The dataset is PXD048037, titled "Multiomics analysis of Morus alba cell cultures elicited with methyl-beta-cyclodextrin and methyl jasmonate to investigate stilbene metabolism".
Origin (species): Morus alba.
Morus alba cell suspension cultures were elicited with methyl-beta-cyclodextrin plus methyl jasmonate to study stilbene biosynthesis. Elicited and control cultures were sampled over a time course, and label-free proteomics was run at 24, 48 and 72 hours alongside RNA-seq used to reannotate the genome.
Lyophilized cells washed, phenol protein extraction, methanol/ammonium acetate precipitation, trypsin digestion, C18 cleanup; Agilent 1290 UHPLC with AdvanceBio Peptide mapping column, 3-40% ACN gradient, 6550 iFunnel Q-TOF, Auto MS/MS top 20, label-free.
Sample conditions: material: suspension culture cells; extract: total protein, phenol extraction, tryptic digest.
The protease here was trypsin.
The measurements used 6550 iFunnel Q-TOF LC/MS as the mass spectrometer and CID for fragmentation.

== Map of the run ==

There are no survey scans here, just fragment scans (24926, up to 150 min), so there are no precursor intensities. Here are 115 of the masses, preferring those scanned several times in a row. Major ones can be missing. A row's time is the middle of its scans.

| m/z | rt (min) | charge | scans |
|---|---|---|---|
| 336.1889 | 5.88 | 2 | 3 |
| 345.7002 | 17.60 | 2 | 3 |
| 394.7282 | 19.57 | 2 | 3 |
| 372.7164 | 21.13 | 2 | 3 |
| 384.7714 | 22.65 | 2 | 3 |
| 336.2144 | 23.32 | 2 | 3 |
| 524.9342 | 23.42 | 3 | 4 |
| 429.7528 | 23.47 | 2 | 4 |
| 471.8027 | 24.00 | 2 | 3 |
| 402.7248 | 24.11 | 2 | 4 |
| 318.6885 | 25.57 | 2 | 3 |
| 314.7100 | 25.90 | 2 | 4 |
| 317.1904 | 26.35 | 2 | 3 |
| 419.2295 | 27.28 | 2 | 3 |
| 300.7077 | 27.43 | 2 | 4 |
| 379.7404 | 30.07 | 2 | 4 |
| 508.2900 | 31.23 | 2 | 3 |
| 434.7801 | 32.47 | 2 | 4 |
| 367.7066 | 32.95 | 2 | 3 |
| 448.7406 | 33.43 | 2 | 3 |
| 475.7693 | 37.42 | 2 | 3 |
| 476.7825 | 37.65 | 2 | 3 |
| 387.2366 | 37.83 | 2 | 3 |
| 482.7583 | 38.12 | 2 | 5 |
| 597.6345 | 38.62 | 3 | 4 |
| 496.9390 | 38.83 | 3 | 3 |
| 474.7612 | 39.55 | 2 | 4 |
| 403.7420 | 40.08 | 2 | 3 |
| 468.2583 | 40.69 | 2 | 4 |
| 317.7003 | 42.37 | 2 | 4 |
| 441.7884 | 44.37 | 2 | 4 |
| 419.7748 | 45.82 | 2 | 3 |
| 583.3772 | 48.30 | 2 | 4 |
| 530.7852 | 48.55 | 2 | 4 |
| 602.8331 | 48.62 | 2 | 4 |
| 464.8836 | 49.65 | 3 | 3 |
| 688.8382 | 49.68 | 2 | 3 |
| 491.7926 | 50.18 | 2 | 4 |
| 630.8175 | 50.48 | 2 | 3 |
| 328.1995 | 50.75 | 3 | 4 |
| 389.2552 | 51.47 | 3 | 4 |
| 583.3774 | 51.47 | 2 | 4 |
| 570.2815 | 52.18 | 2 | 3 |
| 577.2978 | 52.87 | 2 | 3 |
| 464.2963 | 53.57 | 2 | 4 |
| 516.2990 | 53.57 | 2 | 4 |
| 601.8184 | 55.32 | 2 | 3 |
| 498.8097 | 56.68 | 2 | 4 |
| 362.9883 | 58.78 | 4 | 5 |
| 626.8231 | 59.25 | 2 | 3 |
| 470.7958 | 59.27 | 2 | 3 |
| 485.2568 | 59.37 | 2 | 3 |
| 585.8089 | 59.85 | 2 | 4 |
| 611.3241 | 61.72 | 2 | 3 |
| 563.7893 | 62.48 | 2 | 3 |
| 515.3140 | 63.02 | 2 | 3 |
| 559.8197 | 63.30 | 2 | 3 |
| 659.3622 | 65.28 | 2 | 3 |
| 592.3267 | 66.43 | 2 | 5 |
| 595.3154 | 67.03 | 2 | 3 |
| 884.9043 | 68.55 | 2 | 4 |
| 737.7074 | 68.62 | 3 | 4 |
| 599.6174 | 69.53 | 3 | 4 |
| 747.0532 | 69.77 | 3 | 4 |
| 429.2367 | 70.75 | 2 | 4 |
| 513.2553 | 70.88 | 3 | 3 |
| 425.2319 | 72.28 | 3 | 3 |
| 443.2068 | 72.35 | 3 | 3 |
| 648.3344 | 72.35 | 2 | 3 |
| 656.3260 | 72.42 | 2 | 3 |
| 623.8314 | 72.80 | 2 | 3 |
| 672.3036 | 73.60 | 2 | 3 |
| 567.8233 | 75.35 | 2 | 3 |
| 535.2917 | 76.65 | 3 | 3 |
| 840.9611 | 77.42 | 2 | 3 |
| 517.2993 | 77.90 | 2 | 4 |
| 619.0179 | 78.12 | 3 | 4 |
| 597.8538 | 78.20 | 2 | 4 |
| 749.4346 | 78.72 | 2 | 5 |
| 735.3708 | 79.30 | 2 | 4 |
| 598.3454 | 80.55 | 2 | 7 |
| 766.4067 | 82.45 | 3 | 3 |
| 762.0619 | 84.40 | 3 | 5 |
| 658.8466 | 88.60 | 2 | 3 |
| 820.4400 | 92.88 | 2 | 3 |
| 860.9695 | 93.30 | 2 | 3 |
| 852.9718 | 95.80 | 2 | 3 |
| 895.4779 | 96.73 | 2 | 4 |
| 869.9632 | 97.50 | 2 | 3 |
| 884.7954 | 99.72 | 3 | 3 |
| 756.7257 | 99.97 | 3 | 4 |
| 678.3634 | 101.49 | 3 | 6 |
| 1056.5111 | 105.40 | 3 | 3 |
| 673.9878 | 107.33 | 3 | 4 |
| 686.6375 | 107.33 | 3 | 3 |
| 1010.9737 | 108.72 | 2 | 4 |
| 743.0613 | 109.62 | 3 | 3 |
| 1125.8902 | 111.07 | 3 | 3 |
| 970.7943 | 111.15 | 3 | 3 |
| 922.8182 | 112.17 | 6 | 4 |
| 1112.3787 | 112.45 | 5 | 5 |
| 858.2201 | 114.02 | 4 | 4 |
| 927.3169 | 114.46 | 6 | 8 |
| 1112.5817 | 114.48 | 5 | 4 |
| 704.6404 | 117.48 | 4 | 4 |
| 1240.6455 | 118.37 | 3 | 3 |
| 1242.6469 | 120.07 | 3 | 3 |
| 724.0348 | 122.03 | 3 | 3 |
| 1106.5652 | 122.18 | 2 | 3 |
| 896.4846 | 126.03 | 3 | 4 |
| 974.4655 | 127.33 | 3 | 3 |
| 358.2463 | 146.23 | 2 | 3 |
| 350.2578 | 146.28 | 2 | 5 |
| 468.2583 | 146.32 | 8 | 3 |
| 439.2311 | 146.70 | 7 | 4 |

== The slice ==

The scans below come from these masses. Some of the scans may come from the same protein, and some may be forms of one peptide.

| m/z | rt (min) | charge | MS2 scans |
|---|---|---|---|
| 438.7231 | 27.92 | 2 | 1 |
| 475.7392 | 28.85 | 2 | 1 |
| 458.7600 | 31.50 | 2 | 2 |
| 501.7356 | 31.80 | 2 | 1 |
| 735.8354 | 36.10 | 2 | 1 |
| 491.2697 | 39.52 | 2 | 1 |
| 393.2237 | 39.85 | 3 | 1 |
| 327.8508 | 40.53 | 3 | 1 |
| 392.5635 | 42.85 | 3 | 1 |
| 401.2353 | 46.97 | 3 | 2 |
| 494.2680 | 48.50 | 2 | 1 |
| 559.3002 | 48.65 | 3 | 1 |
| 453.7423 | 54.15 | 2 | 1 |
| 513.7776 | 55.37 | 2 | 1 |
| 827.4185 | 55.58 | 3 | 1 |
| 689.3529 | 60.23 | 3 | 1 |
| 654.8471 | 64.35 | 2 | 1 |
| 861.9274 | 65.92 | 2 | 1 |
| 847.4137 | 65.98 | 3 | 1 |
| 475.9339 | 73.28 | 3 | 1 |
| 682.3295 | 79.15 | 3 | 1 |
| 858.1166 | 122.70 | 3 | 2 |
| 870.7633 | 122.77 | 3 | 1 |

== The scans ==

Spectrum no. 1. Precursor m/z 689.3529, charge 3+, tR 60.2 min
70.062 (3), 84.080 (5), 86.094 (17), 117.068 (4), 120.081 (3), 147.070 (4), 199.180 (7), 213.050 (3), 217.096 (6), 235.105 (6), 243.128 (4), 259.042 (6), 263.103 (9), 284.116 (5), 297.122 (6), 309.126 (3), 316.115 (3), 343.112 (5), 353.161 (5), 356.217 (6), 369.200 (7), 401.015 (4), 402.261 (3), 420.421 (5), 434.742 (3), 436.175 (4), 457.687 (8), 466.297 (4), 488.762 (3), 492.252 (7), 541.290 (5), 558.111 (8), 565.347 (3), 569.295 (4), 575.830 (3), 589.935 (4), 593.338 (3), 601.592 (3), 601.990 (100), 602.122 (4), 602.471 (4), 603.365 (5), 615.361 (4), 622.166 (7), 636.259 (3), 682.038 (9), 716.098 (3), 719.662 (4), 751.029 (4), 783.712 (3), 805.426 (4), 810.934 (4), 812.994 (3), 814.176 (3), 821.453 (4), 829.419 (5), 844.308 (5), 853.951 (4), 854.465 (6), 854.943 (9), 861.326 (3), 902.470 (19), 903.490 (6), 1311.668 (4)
Identified fragments:
70.062  imm P
84.080  imm K-NH3
86.094  imm L/I
120.081  imm F
235.105  a2
263.103  b2
434.742  y9++
492.252  y10++
541.290  y5
805.426  y16++
853.951  y17++
902.470  y18++
Call: FDPPEGIVIDDGAAKPAPEK
ID confidence: fairly confident, 90%

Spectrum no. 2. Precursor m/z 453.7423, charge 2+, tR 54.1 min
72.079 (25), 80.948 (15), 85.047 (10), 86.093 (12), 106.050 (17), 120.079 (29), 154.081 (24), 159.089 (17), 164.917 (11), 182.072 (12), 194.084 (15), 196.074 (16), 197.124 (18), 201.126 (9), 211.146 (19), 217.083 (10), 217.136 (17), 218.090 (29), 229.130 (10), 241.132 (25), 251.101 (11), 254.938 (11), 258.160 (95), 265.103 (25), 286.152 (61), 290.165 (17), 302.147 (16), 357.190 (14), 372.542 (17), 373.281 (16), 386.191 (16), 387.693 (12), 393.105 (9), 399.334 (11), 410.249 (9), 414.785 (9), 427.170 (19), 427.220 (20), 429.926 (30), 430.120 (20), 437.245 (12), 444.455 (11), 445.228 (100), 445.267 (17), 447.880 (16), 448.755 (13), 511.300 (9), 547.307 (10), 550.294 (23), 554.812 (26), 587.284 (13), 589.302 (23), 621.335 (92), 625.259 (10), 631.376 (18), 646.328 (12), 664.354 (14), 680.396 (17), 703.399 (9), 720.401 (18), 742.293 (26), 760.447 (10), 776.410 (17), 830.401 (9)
Identified fragments:
72.079  imm V
120.079  imm F
159.089  a1
258.160  a2
286.152  b2
357.190  b3
445.228  p-NH3++
550.294  y4
621.335  y5
720.401  y6
Call: WVAFVER
ID confidence: leaning, 75%

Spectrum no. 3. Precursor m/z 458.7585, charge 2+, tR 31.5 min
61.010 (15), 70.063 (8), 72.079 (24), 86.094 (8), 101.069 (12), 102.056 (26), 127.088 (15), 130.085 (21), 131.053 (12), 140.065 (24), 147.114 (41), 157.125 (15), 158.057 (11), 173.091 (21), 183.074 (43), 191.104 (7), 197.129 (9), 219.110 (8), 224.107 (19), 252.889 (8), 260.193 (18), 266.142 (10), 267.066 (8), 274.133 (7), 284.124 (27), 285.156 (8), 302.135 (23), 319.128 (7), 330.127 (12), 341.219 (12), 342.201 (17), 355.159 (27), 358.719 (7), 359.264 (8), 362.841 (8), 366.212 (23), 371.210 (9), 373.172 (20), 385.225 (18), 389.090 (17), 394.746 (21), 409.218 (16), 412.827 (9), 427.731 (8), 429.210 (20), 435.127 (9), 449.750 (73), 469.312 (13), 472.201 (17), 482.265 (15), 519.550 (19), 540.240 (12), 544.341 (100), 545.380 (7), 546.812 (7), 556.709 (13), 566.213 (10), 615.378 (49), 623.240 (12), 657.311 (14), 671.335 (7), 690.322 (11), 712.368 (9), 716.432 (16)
Identified fragments:
72.079  imm V
86.094  imm L/I
102.056  a1
130.085  y1-NH3
147.114  y1
173.091  a2
183.074  b2-H2O
260.193  y2
284.124  b3-H2O
285.156  int(GQV)
302.135  b3
341.219  int(QVI)
355.159  b4-H2O
358.719  y7++
359.264  y3
373.172  b4
385.225  y8-H2O++
449.750  p-H2O++
469.312  y4-H2O
540.240  b6-H2O
544.341  y5
615.378  y6
657.311  b7
716.432  y7
Call: [+27.9949]-TATAGQVIK
ID confidence: fairly confident, 90%

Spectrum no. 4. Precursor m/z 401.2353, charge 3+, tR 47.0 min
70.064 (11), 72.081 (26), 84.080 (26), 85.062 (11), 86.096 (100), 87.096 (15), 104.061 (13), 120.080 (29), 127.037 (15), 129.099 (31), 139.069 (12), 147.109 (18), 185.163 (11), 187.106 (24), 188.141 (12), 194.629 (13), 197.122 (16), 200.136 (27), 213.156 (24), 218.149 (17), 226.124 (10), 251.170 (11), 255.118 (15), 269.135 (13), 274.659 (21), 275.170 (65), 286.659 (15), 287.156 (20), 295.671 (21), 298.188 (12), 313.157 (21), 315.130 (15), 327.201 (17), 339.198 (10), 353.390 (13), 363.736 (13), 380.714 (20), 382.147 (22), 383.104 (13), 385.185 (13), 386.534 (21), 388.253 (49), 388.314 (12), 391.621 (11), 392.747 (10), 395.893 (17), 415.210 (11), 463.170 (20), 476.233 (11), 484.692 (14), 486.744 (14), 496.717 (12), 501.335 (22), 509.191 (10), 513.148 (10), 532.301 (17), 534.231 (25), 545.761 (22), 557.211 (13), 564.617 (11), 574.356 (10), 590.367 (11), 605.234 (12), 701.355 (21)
Identified fragments:
70.064  imm P
84.080  imm K-NH3
86.096  imm L/I
120.080  imm F
194.629  y4++
200.136  b2
218.149  y2
251.170  y5++
275.170  y3
287.156  b5++
339.198  int(PQL)
388.253  y4
501.335  y5
701.355  b6
Call: AKFEPQLLGAK
ID confidence: confident, 99%

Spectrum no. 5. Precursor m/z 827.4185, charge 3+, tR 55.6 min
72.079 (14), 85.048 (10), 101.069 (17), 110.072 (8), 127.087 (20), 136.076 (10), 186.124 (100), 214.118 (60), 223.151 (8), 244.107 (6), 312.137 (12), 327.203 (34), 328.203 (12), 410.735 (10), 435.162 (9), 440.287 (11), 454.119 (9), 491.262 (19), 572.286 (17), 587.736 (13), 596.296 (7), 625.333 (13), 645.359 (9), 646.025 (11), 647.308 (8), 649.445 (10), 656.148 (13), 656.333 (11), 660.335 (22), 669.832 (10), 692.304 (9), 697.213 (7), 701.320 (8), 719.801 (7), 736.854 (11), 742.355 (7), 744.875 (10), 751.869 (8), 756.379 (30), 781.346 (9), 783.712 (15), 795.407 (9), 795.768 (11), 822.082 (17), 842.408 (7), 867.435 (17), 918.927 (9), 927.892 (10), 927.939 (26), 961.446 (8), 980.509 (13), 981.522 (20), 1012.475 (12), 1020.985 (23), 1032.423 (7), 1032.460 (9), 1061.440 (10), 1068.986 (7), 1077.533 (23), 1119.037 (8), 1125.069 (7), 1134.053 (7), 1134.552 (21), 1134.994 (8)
Identified fragments:
72.079  imm V
110.072  imm H
136.076  imm Y
186.124  a2
214.118  b2
244.107  int(WG)
327.203  b3
440.287  b4
572.286  y10++
596.296  b11-H2O++
660.335  b12-H2O++
742.355  b13-NH3++
756.379  y20+++
842.408  y15++
918.927  y17-H2O++
927.939  y17++
980.509  y9
1012.475  y18-NH3++
1020.985  y18++
1077.533  y19++
1125.069  y20-H2O++
1134.053  y20++
Call: NVIIWGNHSSTQYPDVNHATVK
ID confidence: fairly confident, 90%

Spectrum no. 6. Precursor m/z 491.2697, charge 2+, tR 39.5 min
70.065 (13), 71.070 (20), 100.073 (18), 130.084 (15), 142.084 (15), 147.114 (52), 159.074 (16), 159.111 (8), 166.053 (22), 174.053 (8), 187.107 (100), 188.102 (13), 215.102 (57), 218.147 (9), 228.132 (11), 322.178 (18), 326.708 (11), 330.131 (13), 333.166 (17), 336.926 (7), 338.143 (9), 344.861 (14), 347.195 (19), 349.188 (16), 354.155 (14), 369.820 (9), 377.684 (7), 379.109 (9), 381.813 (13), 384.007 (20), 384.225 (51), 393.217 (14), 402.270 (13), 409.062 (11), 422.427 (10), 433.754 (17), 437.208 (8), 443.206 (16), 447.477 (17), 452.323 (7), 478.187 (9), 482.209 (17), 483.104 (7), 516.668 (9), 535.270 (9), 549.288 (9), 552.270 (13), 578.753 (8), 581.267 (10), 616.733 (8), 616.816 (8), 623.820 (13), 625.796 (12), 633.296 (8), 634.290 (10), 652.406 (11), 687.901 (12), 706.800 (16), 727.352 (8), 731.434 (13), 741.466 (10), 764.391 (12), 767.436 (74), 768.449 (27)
Identified fragments:
130.084  y1-NH3
147.114  y1
187.107  a2
215.102  b2
218.147  y2
326.708  y6++
330.131  b3
384.225  y7++
402.270  y4
433.754  y8++
437.208  int(DLHA)
443.206  b4
633.296  b6-H2O
652.406  y6
764.391  b7
767.436  y7
Call: DVDLHALAK
ID confidence: confident, 99%

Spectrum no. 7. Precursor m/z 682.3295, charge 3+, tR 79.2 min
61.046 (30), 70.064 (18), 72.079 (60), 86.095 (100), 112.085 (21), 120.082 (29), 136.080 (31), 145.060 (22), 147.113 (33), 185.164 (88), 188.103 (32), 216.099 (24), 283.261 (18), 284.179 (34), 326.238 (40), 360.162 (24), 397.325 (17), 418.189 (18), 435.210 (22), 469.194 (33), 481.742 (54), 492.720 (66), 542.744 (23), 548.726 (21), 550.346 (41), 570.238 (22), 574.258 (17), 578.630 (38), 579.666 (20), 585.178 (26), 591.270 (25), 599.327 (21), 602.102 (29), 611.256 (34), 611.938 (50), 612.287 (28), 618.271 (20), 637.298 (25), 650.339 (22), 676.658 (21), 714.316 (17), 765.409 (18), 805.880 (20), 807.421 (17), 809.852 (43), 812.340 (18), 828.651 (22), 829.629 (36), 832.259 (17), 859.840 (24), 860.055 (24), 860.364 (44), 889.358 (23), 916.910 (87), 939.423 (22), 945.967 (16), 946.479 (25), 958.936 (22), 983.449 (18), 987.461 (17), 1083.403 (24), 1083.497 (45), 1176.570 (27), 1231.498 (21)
Identified fragments: nothing assigned
Call: unidentified

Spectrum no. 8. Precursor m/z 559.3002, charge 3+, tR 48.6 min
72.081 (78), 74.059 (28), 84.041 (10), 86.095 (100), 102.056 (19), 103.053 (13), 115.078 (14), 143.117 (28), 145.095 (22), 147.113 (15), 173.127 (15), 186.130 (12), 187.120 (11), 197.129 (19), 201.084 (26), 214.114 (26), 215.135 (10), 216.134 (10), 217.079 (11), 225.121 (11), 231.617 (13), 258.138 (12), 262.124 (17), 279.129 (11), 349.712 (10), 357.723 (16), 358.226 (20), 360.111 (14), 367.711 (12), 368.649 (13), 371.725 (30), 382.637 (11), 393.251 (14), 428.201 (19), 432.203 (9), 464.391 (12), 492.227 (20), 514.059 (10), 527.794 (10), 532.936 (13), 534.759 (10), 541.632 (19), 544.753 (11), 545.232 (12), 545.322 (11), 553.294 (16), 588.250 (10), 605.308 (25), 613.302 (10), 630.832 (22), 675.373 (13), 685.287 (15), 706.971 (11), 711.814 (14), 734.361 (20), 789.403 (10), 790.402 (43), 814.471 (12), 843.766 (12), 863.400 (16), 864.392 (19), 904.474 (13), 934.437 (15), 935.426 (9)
Identified fragments:
74.059  y1++
86.095  imm L/I
147.113  y1
371.725  b6++
432.203  y7++
492.227  y4
553.294  p-H2O+++
605.308  y5
734.361  y6
863.400  y7
934.437  y8
Call: K[+43.0058]KLDLTAEELSEEK
ID confidence: doubtful, 15%
Alternatives: KK[+43.0058]LDLTAEELSEEK (doubtful, 15%)
Same sequence; the site is what is uncertain.

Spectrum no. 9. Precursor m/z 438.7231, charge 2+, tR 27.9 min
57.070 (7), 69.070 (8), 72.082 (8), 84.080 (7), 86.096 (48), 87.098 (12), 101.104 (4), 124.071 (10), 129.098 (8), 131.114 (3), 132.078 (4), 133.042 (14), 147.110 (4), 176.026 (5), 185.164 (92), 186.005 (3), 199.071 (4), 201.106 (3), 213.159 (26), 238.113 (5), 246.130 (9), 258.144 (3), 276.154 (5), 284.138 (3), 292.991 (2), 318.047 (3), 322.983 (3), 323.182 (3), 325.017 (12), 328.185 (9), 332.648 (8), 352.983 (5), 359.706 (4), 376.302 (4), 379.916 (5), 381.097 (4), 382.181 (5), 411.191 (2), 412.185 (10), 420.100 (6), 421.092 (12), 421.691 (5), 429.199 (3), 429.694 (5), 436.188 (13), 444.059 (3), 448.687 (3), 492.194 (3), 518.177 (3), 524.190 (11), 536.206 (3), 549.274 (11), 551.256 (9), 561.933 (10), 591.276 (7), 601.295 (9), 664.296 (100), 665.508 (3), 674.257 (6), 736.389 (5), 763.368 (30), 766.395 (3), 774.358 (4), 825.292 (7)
Identified fragments:
72.082  imm V
84.080  imm K-NH3
86.096  imm L/I
133.042  imm C(cam)
147.110  y1
185.164  a2
213.159  b2
258.144  y2-H2O
276.154  y2
328.185  b3
332.648  y5++
382.181  y6++
436.188  y3
549.274  y4
601.295  b5
664.296  y5
763.368  y6
Call: IVDLC[+57.0215]EK
ID confidence: fairly confident, 90%

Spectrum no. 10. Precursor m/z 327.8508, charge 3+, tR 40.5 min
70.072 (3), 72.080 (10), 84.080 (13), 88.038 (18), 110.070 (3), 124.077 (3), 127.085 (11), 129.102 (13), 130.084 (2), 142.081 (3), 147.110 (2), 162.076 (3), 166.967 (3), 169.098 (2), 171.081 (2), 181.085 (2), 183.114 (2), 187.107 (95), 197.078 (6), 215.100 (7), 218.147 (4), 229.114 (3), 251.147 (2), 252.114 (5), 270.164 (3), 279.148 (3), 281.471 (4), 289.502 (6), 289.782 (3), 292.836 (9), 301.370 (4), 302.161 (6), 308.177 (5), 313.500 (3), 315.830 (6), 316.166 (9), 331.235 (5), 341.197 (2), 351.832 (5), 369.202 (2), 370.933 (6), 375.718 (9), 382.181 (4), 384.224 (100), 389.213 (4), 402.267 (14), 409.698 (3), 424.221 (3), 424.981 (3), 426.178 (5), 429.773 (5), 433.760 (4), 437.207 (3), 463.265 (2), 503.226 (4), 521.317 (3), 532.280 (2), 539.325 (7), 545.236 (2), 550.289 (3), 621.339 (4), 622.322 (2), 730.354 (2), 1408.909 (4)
Same neutral mass as scan 6, in a different charge state. The peaks in common include that scan's b2, y1, y2, y4, y7++ and y8++.
Identified fragments:
72.080  imm V
84.080  imm K-NH3
88.038  a1
110.070  imm H
129.102  y1-H2O
130.084  y1-NH3
147.110  y1
187.107  a2
215.100  b2
218.147  y2
229.114  int(DL)
251.147  int(LH)
270.164  y5++
331.235  y3
375.718  y7-NH3++
384.224  y7++
402.267  y4
433.760  y8++
437.207  int(DLHA)
539.325  y5
Call: DVDLHALAK
ID confidence: confident, 99%

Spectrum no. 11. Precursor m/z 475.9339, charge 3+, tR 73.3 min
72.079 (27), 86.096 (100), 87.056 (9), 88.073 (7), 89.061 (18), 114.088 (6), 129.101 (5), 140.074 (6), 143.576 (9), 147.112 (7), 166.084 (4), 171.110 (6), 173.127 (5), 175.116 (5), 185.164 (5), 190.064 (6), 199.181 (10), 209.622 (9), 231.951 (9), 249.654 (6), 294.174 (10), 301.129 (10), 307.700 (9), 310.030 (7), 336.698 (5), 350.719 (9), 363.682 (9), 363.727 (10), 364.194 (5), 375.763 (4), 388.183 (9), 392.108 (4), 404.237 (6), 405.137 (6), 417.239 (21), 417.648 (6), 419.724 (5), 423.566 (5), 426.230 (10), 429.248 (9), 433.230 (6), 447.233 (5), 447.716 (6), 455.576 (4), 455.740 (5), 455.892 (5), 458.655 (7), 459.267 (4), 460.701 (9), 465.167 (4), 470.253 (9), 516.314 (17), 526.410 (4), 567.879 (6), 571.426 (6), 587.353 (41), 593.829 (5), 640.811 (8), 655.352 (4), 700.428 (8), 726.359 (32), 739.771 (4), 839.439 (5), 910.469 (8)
Identified fragments:
72.079  imm V
86.096  imm L/I
87.056  imm N
175.116  y1
249.654  y4-H2O++
294.174  y5++
301.129  b2
350.719  y6++
363.682  b6++
417.239  y3
426.230  int(PTNL)
447.233  b8-NH3++
455.740  b8++
470.253  p-NH3+++
516.314  y4
587.353  y5
700.428  y6
726.359  b6
839.439  b7
910.469  b8
Call: YHPTNLLAVIER
ID confidence: confident, 99%

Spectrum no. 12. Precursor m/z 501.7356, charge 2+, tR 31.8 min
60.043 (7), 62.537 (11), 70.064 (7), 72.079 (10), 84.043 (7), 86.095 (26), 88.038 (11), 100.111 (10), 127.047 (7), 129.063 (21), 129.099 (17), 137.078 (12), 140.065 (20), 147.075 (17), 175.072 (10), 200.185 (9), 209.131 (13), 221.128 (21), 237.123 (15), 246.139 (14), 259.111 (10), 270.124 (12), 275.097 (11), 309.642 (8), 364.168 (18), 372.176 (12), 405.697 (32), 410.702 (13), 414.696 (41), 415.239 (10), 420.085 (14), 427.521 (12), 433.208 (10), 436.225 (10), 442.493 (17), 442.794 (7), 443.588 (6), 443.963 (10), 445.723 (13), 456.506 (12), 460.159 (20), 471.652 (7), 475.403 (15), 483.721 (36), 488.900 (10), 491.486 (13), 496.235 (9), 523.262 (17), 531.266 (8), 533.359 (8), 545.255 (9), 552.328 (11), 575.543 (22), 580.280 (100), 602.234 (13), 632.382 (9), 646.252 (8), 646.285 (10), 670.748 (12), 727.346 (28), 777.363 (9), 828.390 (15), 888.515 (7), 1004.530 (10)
Identified fragments:
60.043  a1
147.075  a2
175.072  b2
405.697  y8-H2O++
414.696  y8++
436.225  y4
523.262  y5
580.280  y6
727.346  y7
828.390  y8
Call: SSTFGSGGFR
ID confidence: confident, 99%

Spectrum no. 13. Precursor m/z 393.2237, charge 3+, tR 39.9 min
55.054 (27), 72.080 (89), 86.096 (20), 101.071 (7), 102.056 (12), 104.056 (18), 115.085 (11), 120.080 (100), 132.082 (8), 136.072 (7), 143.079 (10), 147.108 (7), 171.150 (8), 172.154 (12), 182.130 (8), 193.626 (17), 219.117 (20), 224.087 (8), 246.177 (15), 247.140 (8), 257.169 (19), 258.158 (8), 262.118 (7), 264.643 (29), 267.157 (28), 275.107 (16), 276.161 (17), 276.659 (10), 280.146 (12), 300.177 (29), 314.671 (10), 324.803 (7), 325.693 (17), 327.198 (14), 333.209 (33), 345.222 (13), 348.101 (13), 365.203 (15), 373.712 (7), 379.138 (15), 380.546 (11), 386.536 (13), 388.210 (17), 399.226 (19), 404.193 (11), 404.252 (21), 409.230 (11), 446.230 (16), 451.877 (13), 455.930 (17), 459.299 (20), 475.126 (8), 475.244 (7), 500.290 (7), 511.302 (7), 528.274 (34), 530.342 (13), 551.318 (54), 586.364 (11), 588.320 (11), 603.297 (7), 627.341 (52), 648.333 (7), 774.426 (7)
Identified fragments:
72.080  imm V
86.096  imm L/I
120.080  imm F
193.626  y4-H2O++
246.177  y2
264.643  b4++
267.157  y5-H2O++
276.161  y5++
325.693  y6++
333.209  y3
399.226  b3
404.252  y4
446.230  y8-NH3++
528.274  b4
551.318  y5
627.341  b5
774.426  b6
Call: LREEVFASVK
ID confidence: fairly confident, 95%

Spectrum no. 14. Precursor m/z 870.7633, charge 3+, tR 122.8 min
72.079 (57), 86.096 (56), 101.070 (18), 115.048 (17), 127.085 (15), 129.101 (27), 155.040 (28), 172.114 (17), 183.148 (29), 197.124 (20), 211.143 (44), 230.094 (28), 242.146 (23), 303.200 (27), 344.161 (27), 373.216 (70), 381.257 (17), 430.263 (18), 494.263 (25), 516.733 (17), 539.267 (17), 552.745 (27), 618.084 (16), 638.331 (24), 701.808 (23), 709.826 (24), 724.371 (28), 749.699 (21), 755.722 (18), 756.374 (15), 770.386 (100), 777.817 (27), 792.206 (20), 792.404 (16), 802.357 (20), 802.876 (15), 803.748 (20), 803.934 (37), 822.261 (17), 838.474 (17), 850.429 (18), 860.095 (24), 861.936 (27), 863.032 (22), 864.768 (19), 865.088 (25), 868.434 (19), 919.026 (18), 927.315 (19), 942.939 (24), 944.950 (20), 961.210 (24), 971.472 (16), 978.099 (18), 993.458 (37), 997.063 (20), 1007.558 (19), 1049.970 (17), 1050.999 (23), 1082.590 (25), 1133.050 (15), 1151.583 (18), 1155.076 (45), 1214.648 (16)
Identified fragments:
72.079  imm V
86.096  imm L/I
373.216  y3
724.371  y6
770.386  y21+++
865.088  p-NH3+++
942.939  y17++
993.458  y18++
1007.558  y9
1155.076  y21++
Call: SDVPIITPNELAEADGLLFGFPTR with a calcium ion in place of two protons (+37.947 Da); the site is not settled
ID confidence: tentative, 40%

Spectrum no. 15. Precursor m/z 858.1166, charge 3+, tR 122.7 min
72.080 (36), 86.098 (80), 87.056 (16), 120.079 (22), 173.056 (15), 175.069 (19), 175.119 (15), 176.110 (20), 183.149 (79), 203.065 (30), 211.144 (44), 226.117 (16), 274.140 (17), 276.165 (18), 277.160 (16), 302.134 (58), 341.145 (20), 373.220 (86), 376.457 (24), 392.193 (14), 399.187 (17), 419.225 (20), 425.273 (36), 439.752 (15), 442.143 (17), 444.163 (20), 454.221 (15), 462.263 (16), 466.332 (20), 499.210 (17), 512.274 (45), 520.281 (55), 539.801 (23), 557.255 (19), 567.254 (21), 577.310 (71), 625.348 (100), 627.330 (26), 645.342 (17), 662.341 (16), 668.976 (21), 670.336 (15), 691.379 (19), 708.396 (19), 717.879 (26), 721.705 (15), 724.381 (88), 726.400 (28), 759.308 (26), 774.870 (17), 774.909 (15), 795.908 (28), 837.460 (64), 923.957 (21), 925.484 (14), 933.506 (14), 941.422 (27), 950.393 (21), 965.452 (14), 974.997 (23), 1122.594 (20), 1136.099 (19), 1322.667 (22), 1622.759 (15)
Identified fragments:
72.080  imm V
86.098  imm L/I
87.056  imm N
120.079  imm F
173.056  int(DG)
175.069  a2
175.119  y1
183.149  int(PI-CO)
203.065  b2
211.144  int(PI)
274.140  a3
276.165  y2
302.134  b3
341.145  int(PNE)
373.220  y3
399.187  b4
425.273  int(PIIT)
512.274  b5
520.281  y4
577.310  y5
625.348  b6
708.396  b7-H2O
724.381  y6
726.400  b7
837.460  y7
923.957  y17++
933.506  y8-NH3
1122.594  y10
1136.099  y21++
1322.667  y12
1622.759  b16
Call: SDVPIITPNELAEADGLLFGFPTR
ID confidence: confident, 99%

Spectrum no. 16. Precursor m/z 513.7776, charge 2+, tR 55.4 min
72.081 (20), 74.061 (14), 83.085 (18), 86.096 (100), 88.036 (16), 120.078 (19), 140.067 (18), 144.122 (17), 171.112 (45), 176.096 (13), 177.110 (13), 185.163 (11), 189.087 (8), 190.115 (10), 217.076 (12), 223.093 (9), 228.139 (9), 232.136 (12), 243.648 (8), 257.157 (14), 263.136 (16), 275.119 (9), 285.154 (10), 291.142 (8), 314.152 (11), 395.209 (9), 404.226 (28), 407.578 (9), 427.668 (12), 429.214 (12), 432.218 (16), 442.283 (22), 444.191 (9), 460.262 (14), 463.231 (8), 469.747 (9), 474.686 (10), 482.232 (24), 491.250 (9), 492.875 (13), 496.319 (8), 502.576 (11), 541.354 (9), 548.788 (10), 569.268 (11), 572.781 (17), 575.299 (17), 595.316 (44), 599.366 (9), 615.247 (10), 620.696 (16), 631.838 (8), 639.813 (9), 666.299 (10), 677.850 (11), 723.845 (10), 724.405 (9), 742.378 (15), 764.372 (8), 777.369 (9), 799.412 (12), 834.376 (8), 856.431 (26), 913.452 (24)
Identified fragments:
86.096  imm L/I
120.078  imm F
171.112  b2
228.139  b3
232.136  y2
257.157  a4
285.154  b4
395.209  y3
404.226  a5
432.218  b5
482.232  y4
595.316  y5
742.378  y6
799.412  y7
856.431  y8
913.452  y9
Call: LGGGFLSYGR
ID confidence: fairly confident, 90%

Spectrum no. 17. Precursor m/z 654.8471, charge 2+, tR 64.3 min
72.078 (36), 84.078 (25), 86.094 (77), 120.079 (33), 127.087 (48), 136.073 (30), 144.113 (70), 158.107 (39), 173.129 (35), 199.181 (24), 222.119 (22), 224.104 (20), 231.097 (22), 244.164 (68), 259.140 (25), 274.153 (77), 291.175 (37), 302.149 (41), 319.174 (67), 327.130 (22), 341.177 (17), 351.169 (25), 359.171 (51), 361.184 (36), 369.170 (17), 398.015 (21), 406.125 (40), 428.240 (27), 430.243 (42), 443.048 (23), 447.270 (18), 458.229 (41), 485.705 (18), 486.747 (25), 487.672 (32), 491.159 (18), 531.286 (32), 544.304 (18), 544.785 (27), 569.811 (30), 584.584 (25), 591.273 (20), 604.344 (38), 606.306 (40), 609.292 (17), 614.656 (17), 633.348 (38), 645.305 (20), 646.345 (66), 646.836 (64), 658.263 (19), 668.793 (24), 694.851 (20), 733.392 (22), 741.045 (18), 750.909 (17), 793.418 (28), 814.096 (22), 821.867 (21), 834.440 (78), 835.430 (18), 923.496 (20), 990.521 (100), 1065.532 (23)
Identified fragments:
72.078  imm V
120.079  imm F
144.113  a1
244.164  y2
302.149  b2-NH3
319.174  b2
341.177  y3-NH3
359.171  b3-NH3
361.184  int(FVN)
604.344  y5
646.345  p-NH3++
733.392  y6
834.440  y7
990.521  y9
1065.532  b9
Call: K[+43.0058]FGVTEFVNPK
ID confidence: fairly confident, 90%

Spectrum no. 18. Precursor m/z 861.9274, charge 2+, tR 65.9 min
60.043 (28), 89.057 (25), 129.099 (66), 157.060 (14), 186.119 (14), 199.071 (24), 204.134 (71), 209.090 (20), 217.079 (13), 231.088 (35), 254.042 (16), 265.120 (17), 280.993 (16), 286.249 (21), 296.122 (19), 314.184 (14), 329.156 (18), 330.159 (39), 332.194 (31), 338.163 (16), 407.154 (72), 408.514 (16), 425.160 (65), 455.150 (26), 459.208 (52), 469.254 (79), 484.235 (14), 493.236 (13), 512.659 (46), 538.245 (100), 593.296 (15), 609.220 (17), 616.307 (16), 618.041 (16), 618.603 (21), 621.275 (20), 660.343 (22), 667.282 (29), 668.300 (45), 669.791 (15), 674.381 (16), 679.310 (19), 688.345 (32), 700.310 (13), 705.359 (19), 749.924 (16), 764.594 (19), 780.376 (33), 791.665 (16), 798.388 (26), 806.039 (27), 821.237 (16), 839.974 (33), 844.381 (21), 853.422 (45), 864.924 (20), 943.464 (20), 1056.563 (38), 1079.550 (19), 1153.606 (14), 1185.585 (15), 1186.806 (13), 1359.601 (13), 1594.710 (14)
Identified fragments:
60.043  imm S
129.099  y1-H2O
199.071  int(SE-H2O)
204.134  y2
209.090  b2
217.079  int(SE)
296.122  b3
332.194  y3
407.154  b4-H2O
425.160  b4
459.208  int(SELE)
469.254  y4
538.245  b5
593.296  y10++
616.307  y5
667.282  b6
705.359  y12-H2O++
780.376  b7
798.388  y7-NH3
853.422  p-NH3++
943.464  y8
1056.563  y9
1185.585  y10
Call: [-17.0265]-QPSELELQQAFHQGK
ID confidence: confident, 99%

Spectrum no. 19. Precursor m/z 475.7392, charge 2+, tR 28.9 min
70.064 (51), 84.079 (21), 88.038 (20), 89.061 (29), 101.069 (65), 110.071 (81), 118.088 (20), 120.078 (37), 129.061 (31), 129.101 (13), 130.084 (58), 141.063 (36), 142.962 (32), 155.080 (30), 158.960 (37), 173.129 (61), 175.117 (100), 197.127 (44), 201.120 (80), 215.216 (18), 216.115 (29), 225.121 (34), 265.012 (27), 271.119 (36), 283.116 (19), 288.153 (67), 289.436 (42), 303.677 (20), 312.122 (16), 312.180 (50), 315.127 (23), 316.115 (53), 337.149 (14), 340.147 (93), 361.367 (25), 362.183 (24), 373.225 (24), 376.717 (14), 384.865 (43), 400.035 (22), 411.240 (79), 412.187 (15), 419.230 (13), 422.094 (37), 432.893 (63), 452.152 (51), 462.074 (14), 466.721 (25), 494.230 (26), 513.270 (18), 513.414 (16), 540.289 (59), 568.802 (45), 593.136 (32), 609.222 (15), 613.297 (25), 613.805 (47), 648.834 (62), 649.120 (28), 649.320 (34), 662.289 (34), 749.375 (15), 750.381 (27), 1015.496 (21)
Identified fragments:
88.038  imm D
101.069  imm Q
110.071  imm H
175.117  y1
197.127  a2
225.121  b2
312.180  y2
340.147  b3
411.240  y3
466.721  p-H2O++
540.289  y4
Call: [-17.0265]-QLDAEVHR
ID confidence: confident, 99%

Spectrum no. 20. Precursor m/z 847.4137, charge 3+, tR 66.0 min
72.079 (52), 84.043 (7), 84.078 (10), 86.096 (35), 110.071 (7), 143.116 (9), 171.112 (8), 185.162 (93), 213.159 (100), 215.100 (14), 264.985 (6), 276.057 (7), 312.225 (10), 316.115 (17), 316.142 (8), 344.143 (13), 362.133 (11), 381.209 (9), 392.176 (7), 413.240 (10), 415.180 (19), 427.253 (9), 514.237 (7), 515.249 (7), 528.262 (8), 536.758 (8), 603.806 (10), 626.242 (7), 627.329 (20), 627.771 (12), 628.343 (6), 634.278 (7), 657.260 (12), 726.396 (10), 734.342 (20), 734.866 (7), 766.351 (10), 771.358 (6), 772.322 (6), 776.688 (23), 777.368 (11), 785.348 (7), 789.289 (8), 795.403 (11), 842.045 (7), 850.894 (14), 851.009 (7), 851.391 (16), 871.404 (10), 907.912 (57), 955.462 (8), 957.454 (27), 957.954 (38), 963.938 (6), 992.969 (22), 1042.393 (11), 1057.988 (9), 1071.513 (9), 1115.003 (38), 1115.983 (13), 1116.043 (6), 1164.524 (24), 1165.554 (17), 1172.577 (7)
Identified fragments:
72.079  imm V
84.043  imm E-H2O
86.096  imm L/I
110.071  imm H
143.116  int(AV-CO)
171.112  int(AV)
185.162  a2
213.159  b2
312.225  b3
316.115  int(DEA)
344.143  int(VDE)
415.180  int(VDEA)
427.253  b4
627.329  b6
726.396  b7
734.342  y6
776.688  y21+++
850.894  y15++
851.391  y15++ isotope
871.404  y7
907.912  y16++
955.462  b9
957.454  y17++
957.954  y17++ isotope
992.969  y18++
1071.513  y9
1115.003  y20++
1164.524  y21++
Call: LVVDEAVNDDNSVVSLHPETMEK
ID confidence: confident, 99%

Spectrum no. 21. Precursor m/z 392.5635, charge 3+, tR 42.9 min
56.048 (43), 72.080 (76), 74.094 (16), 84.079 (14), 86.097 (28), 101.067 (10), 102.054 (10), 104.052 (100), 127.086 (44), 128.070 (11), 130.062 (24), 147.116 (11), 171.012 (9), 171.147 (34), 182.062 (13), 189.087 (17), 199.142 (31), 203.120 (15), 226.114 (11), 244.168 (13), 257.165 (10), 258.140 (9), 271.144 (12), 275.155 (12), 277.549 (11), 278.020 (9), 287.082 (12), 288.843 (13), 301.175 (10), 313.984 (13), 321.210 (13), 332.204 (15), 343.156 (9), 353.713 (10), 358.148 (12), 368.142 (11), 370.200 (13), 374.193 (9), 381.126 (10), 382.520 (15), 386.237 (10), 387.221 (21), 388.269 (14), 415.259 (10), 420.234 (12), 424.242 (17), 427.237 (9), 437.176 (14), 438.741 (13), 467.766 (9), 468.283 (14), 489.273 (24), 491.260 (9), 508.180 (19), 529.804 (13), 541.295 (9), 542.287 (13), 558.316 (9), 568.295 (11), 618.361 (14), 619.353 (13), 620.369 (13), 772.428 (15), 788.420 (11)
Identified fragments: nothing assigned
Call: no reliable match

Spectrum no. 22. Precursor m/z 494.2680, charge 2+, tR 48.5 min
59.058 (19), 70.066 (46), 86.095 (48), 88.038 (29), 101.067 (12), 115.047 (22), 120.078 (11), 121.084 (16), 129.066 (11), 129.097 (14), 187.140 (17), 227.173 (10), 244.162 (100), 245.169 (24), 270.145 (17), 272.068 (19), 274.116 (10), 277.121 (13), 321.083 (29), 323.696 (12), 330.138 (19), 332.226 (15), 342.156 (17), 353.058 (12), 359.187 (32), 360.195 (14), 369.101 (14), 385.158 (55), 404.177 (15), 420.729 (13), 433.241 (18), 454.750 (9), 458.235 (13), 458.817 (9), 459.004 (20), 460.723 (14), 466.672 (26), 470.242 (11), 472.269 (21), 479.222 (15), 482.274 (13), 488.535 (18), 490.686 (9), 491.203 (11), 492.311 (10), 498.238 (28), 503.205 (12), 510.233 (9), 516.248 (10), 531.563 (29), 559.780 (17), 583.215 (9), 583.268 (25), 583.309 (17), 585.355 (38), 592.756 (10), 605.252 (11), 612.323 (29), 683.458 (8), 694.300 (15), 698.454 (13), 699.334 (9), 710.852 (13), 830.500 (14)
Identified fragments:
70.066  imm P
86.095  imm L/I
88.038  imm D
244.162  y2
272.068  b2-H2O
342.156  y3-NH3
359.187  y3
385.158  b3-H2O
420.729  y7-H2O++
472.269  y4
498.238  b4-H2O
516.248  b4
585.355  y5
Call: EC[+57.0215]LLIDPK
ID confidence: fairly confident, 90%

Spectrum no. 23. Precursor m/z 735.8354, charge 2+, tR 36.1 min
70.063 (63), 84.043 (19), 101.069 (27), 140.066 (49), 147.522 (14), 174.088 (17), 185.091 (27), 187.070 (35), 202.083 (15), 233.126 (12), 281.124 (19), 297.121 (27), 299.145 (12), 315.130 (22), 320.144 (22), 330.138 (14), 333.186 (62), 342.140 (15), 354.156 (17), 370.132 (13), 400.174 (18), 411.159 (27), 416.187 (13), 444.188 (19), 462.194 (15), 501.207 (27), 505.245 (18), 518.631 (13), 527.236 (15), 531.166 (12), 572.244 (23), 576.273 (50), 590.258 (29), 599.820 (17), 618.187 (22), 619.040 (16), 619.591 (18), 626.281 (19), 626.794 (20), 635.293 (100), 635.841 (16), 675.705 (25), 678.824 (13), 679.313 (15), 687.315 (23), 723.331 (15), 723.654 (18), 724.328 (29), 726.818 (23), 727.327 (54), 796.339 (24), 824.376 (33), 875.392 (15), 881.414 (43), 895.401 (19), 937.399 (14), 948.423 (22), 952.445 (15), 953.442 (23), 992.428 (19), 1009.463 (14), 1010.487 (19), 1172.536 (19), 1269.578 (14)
Identified fragments:
70.063  imm P
174.088  a3
185.091  int(SP)
202.083  b3
281.124  b4-H2O
333.186  y3
444.188  b5-H2O
462.194  b5
501.207  b6-H2O
505.245  y5
572.244  b7-H2O
576.273  y6
590.258  b7
626.281  y13-H2O++
626.794  y13-NH3++
635.293  y13++
678.824  y14++
723.331  y7
726.818  p-H2O++
727.327  p-NH3++
824.376  y8
881.414  y9
895.401  b10
948.423  b11-H2O
952.445  y10
992.428  y11-NH3
1009.463  y11
1172.536  y12
1269.578  y13
Call: GGSPYGAGTFAGDGTR
ID confidence: confident, 99%

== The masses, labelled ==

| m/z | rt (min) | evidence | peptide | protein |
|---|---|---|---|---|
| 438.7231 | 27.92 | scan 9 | IVDLC[+57.0215]EK | ERBB-3 BINDING PROTEIN 1 (W9R290) |
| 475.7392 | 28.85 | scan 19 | [-17.0265]-QLDAEVHR | 60S ribosomal protein L5 (W9RF78) |
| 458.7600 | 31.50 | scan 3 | [+27.9949]-TATAGQVIK | Alcohol dehydrogenase 1 (W9SL73) |
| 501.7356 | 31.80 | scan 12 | SSTFGSGGFR | GDSL esterase/lipase (W9RCN6) |
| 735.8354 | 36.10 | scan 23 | GGSPYGAGTFAGDGTR | NAD(P)H dehydrogenase (quinone) (W9S6S3) |
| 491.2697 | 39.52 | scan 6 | DVDLHALAK | Cell division cycle protein 48-like protein (W9RWY6) |
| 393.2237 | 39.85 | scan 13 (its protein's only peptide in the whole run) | LREEVFASVK | 26S proteasome regulatory subunit RPN7 (W9RQY4) (rests on one peptide) |
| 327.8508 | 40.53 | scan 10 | DVDLHALAK | Cell division cycle protein 48-like protein (W9RWY6) |
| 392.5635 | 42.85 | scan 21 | no label | - |
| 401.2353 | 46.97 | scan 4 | AKFEPQLLGAK | Putative methionine--tRNA ligase (W9RLU8) |
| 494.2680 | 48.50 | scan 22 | EC[+57.0215]LLIDPK | Actin-related protein 4 (W9R529) |
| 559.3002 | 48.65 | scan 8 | K[+43.0058]KLDLTAEELSEEK (only a guess) | Malate dehydrogenase (W9RPQ1), if the peptide is right |
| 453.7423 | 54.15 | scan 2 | WVAFVER (uncertain) | Putative methionine--tRNA ligase (W9RLU8), if the peptide is right |
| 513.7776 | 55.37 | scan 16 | LGGGFLSYGR | GDSL esterase/lipase (W9RCN6) |
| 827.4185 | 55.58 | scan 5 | NVIIWGNHSSTQYPDVNHATVK | Malate dehydrogenase (W9RPQ1) |
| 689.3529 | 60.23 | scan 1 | FDPPEGIVIDDGAAKPAPEK | L-ascorbate peroxidase (W9QYX9) |
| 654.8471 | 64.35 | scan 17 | K[+43.0058]FGVTEFVNPK | Alcohol dehydrogenase 1 (W9SL73) |
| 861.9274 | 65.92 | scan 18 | [-17.0265]-QPSELELQQAFHQGK | NAD(P)H dehydrogenase (quinone) (W9S6S3) |
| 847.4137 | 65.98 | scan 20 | LVVDEAVNDDNSVVSLHPETMEK | Cell division cycle protein 48-like protein (W9RWY6) |
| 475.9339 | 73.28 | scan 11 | YHPTNLLAVIER | C2H2-type domain-containing protein (W9QUS4) |
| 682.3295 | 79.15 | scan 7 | no label | - |
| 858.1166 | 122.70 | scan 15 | SDVPIITPNELAEADGLLFGFPTR | NAD(P)H dehydrogenase (quinone) (W9S6S3) |
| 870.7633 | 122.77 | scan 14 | SDVPIITPNELAEADGLLFGFPTR + a calcium ion in place of two protons (+37.947 Da) (site open) (only a guess) | NAD(P)H dehydrogenase (quinone) (W9S6S3), if the peptide is right |

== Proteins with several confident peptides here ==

- Scans 3 and 17: 2 peptides of Alcohol dehydrogenase 1 (L484_000865, W9SL73, Morus notabilis). These scans cover residues 2-10 and 238-248 of its 441 residues.
- Scans 6, 10 and 20: 2 peptides of Cell division cycle protein 48-like protein (L484_024355, W9RWY6, Morus notabilis). These scans cover residues 31-53 and 659-667 of its 791 residues.
- Scans 12 and 16: 2 peptides of GDSL esterase/lipase (L484_027679, W9RCN6, Morus notabilis). These scans cover residues 51-60 and 168-177 of its 840 residues.
- Scans 15, 18 and 23: 3 peptides of NAD(P)H dehydrogenase (quinone) (L484_004996, W9S6S3, Morus notabilis). These scans cover residues 47-70 and 149-179 of its 192 residues. Scan 14 may belong here too.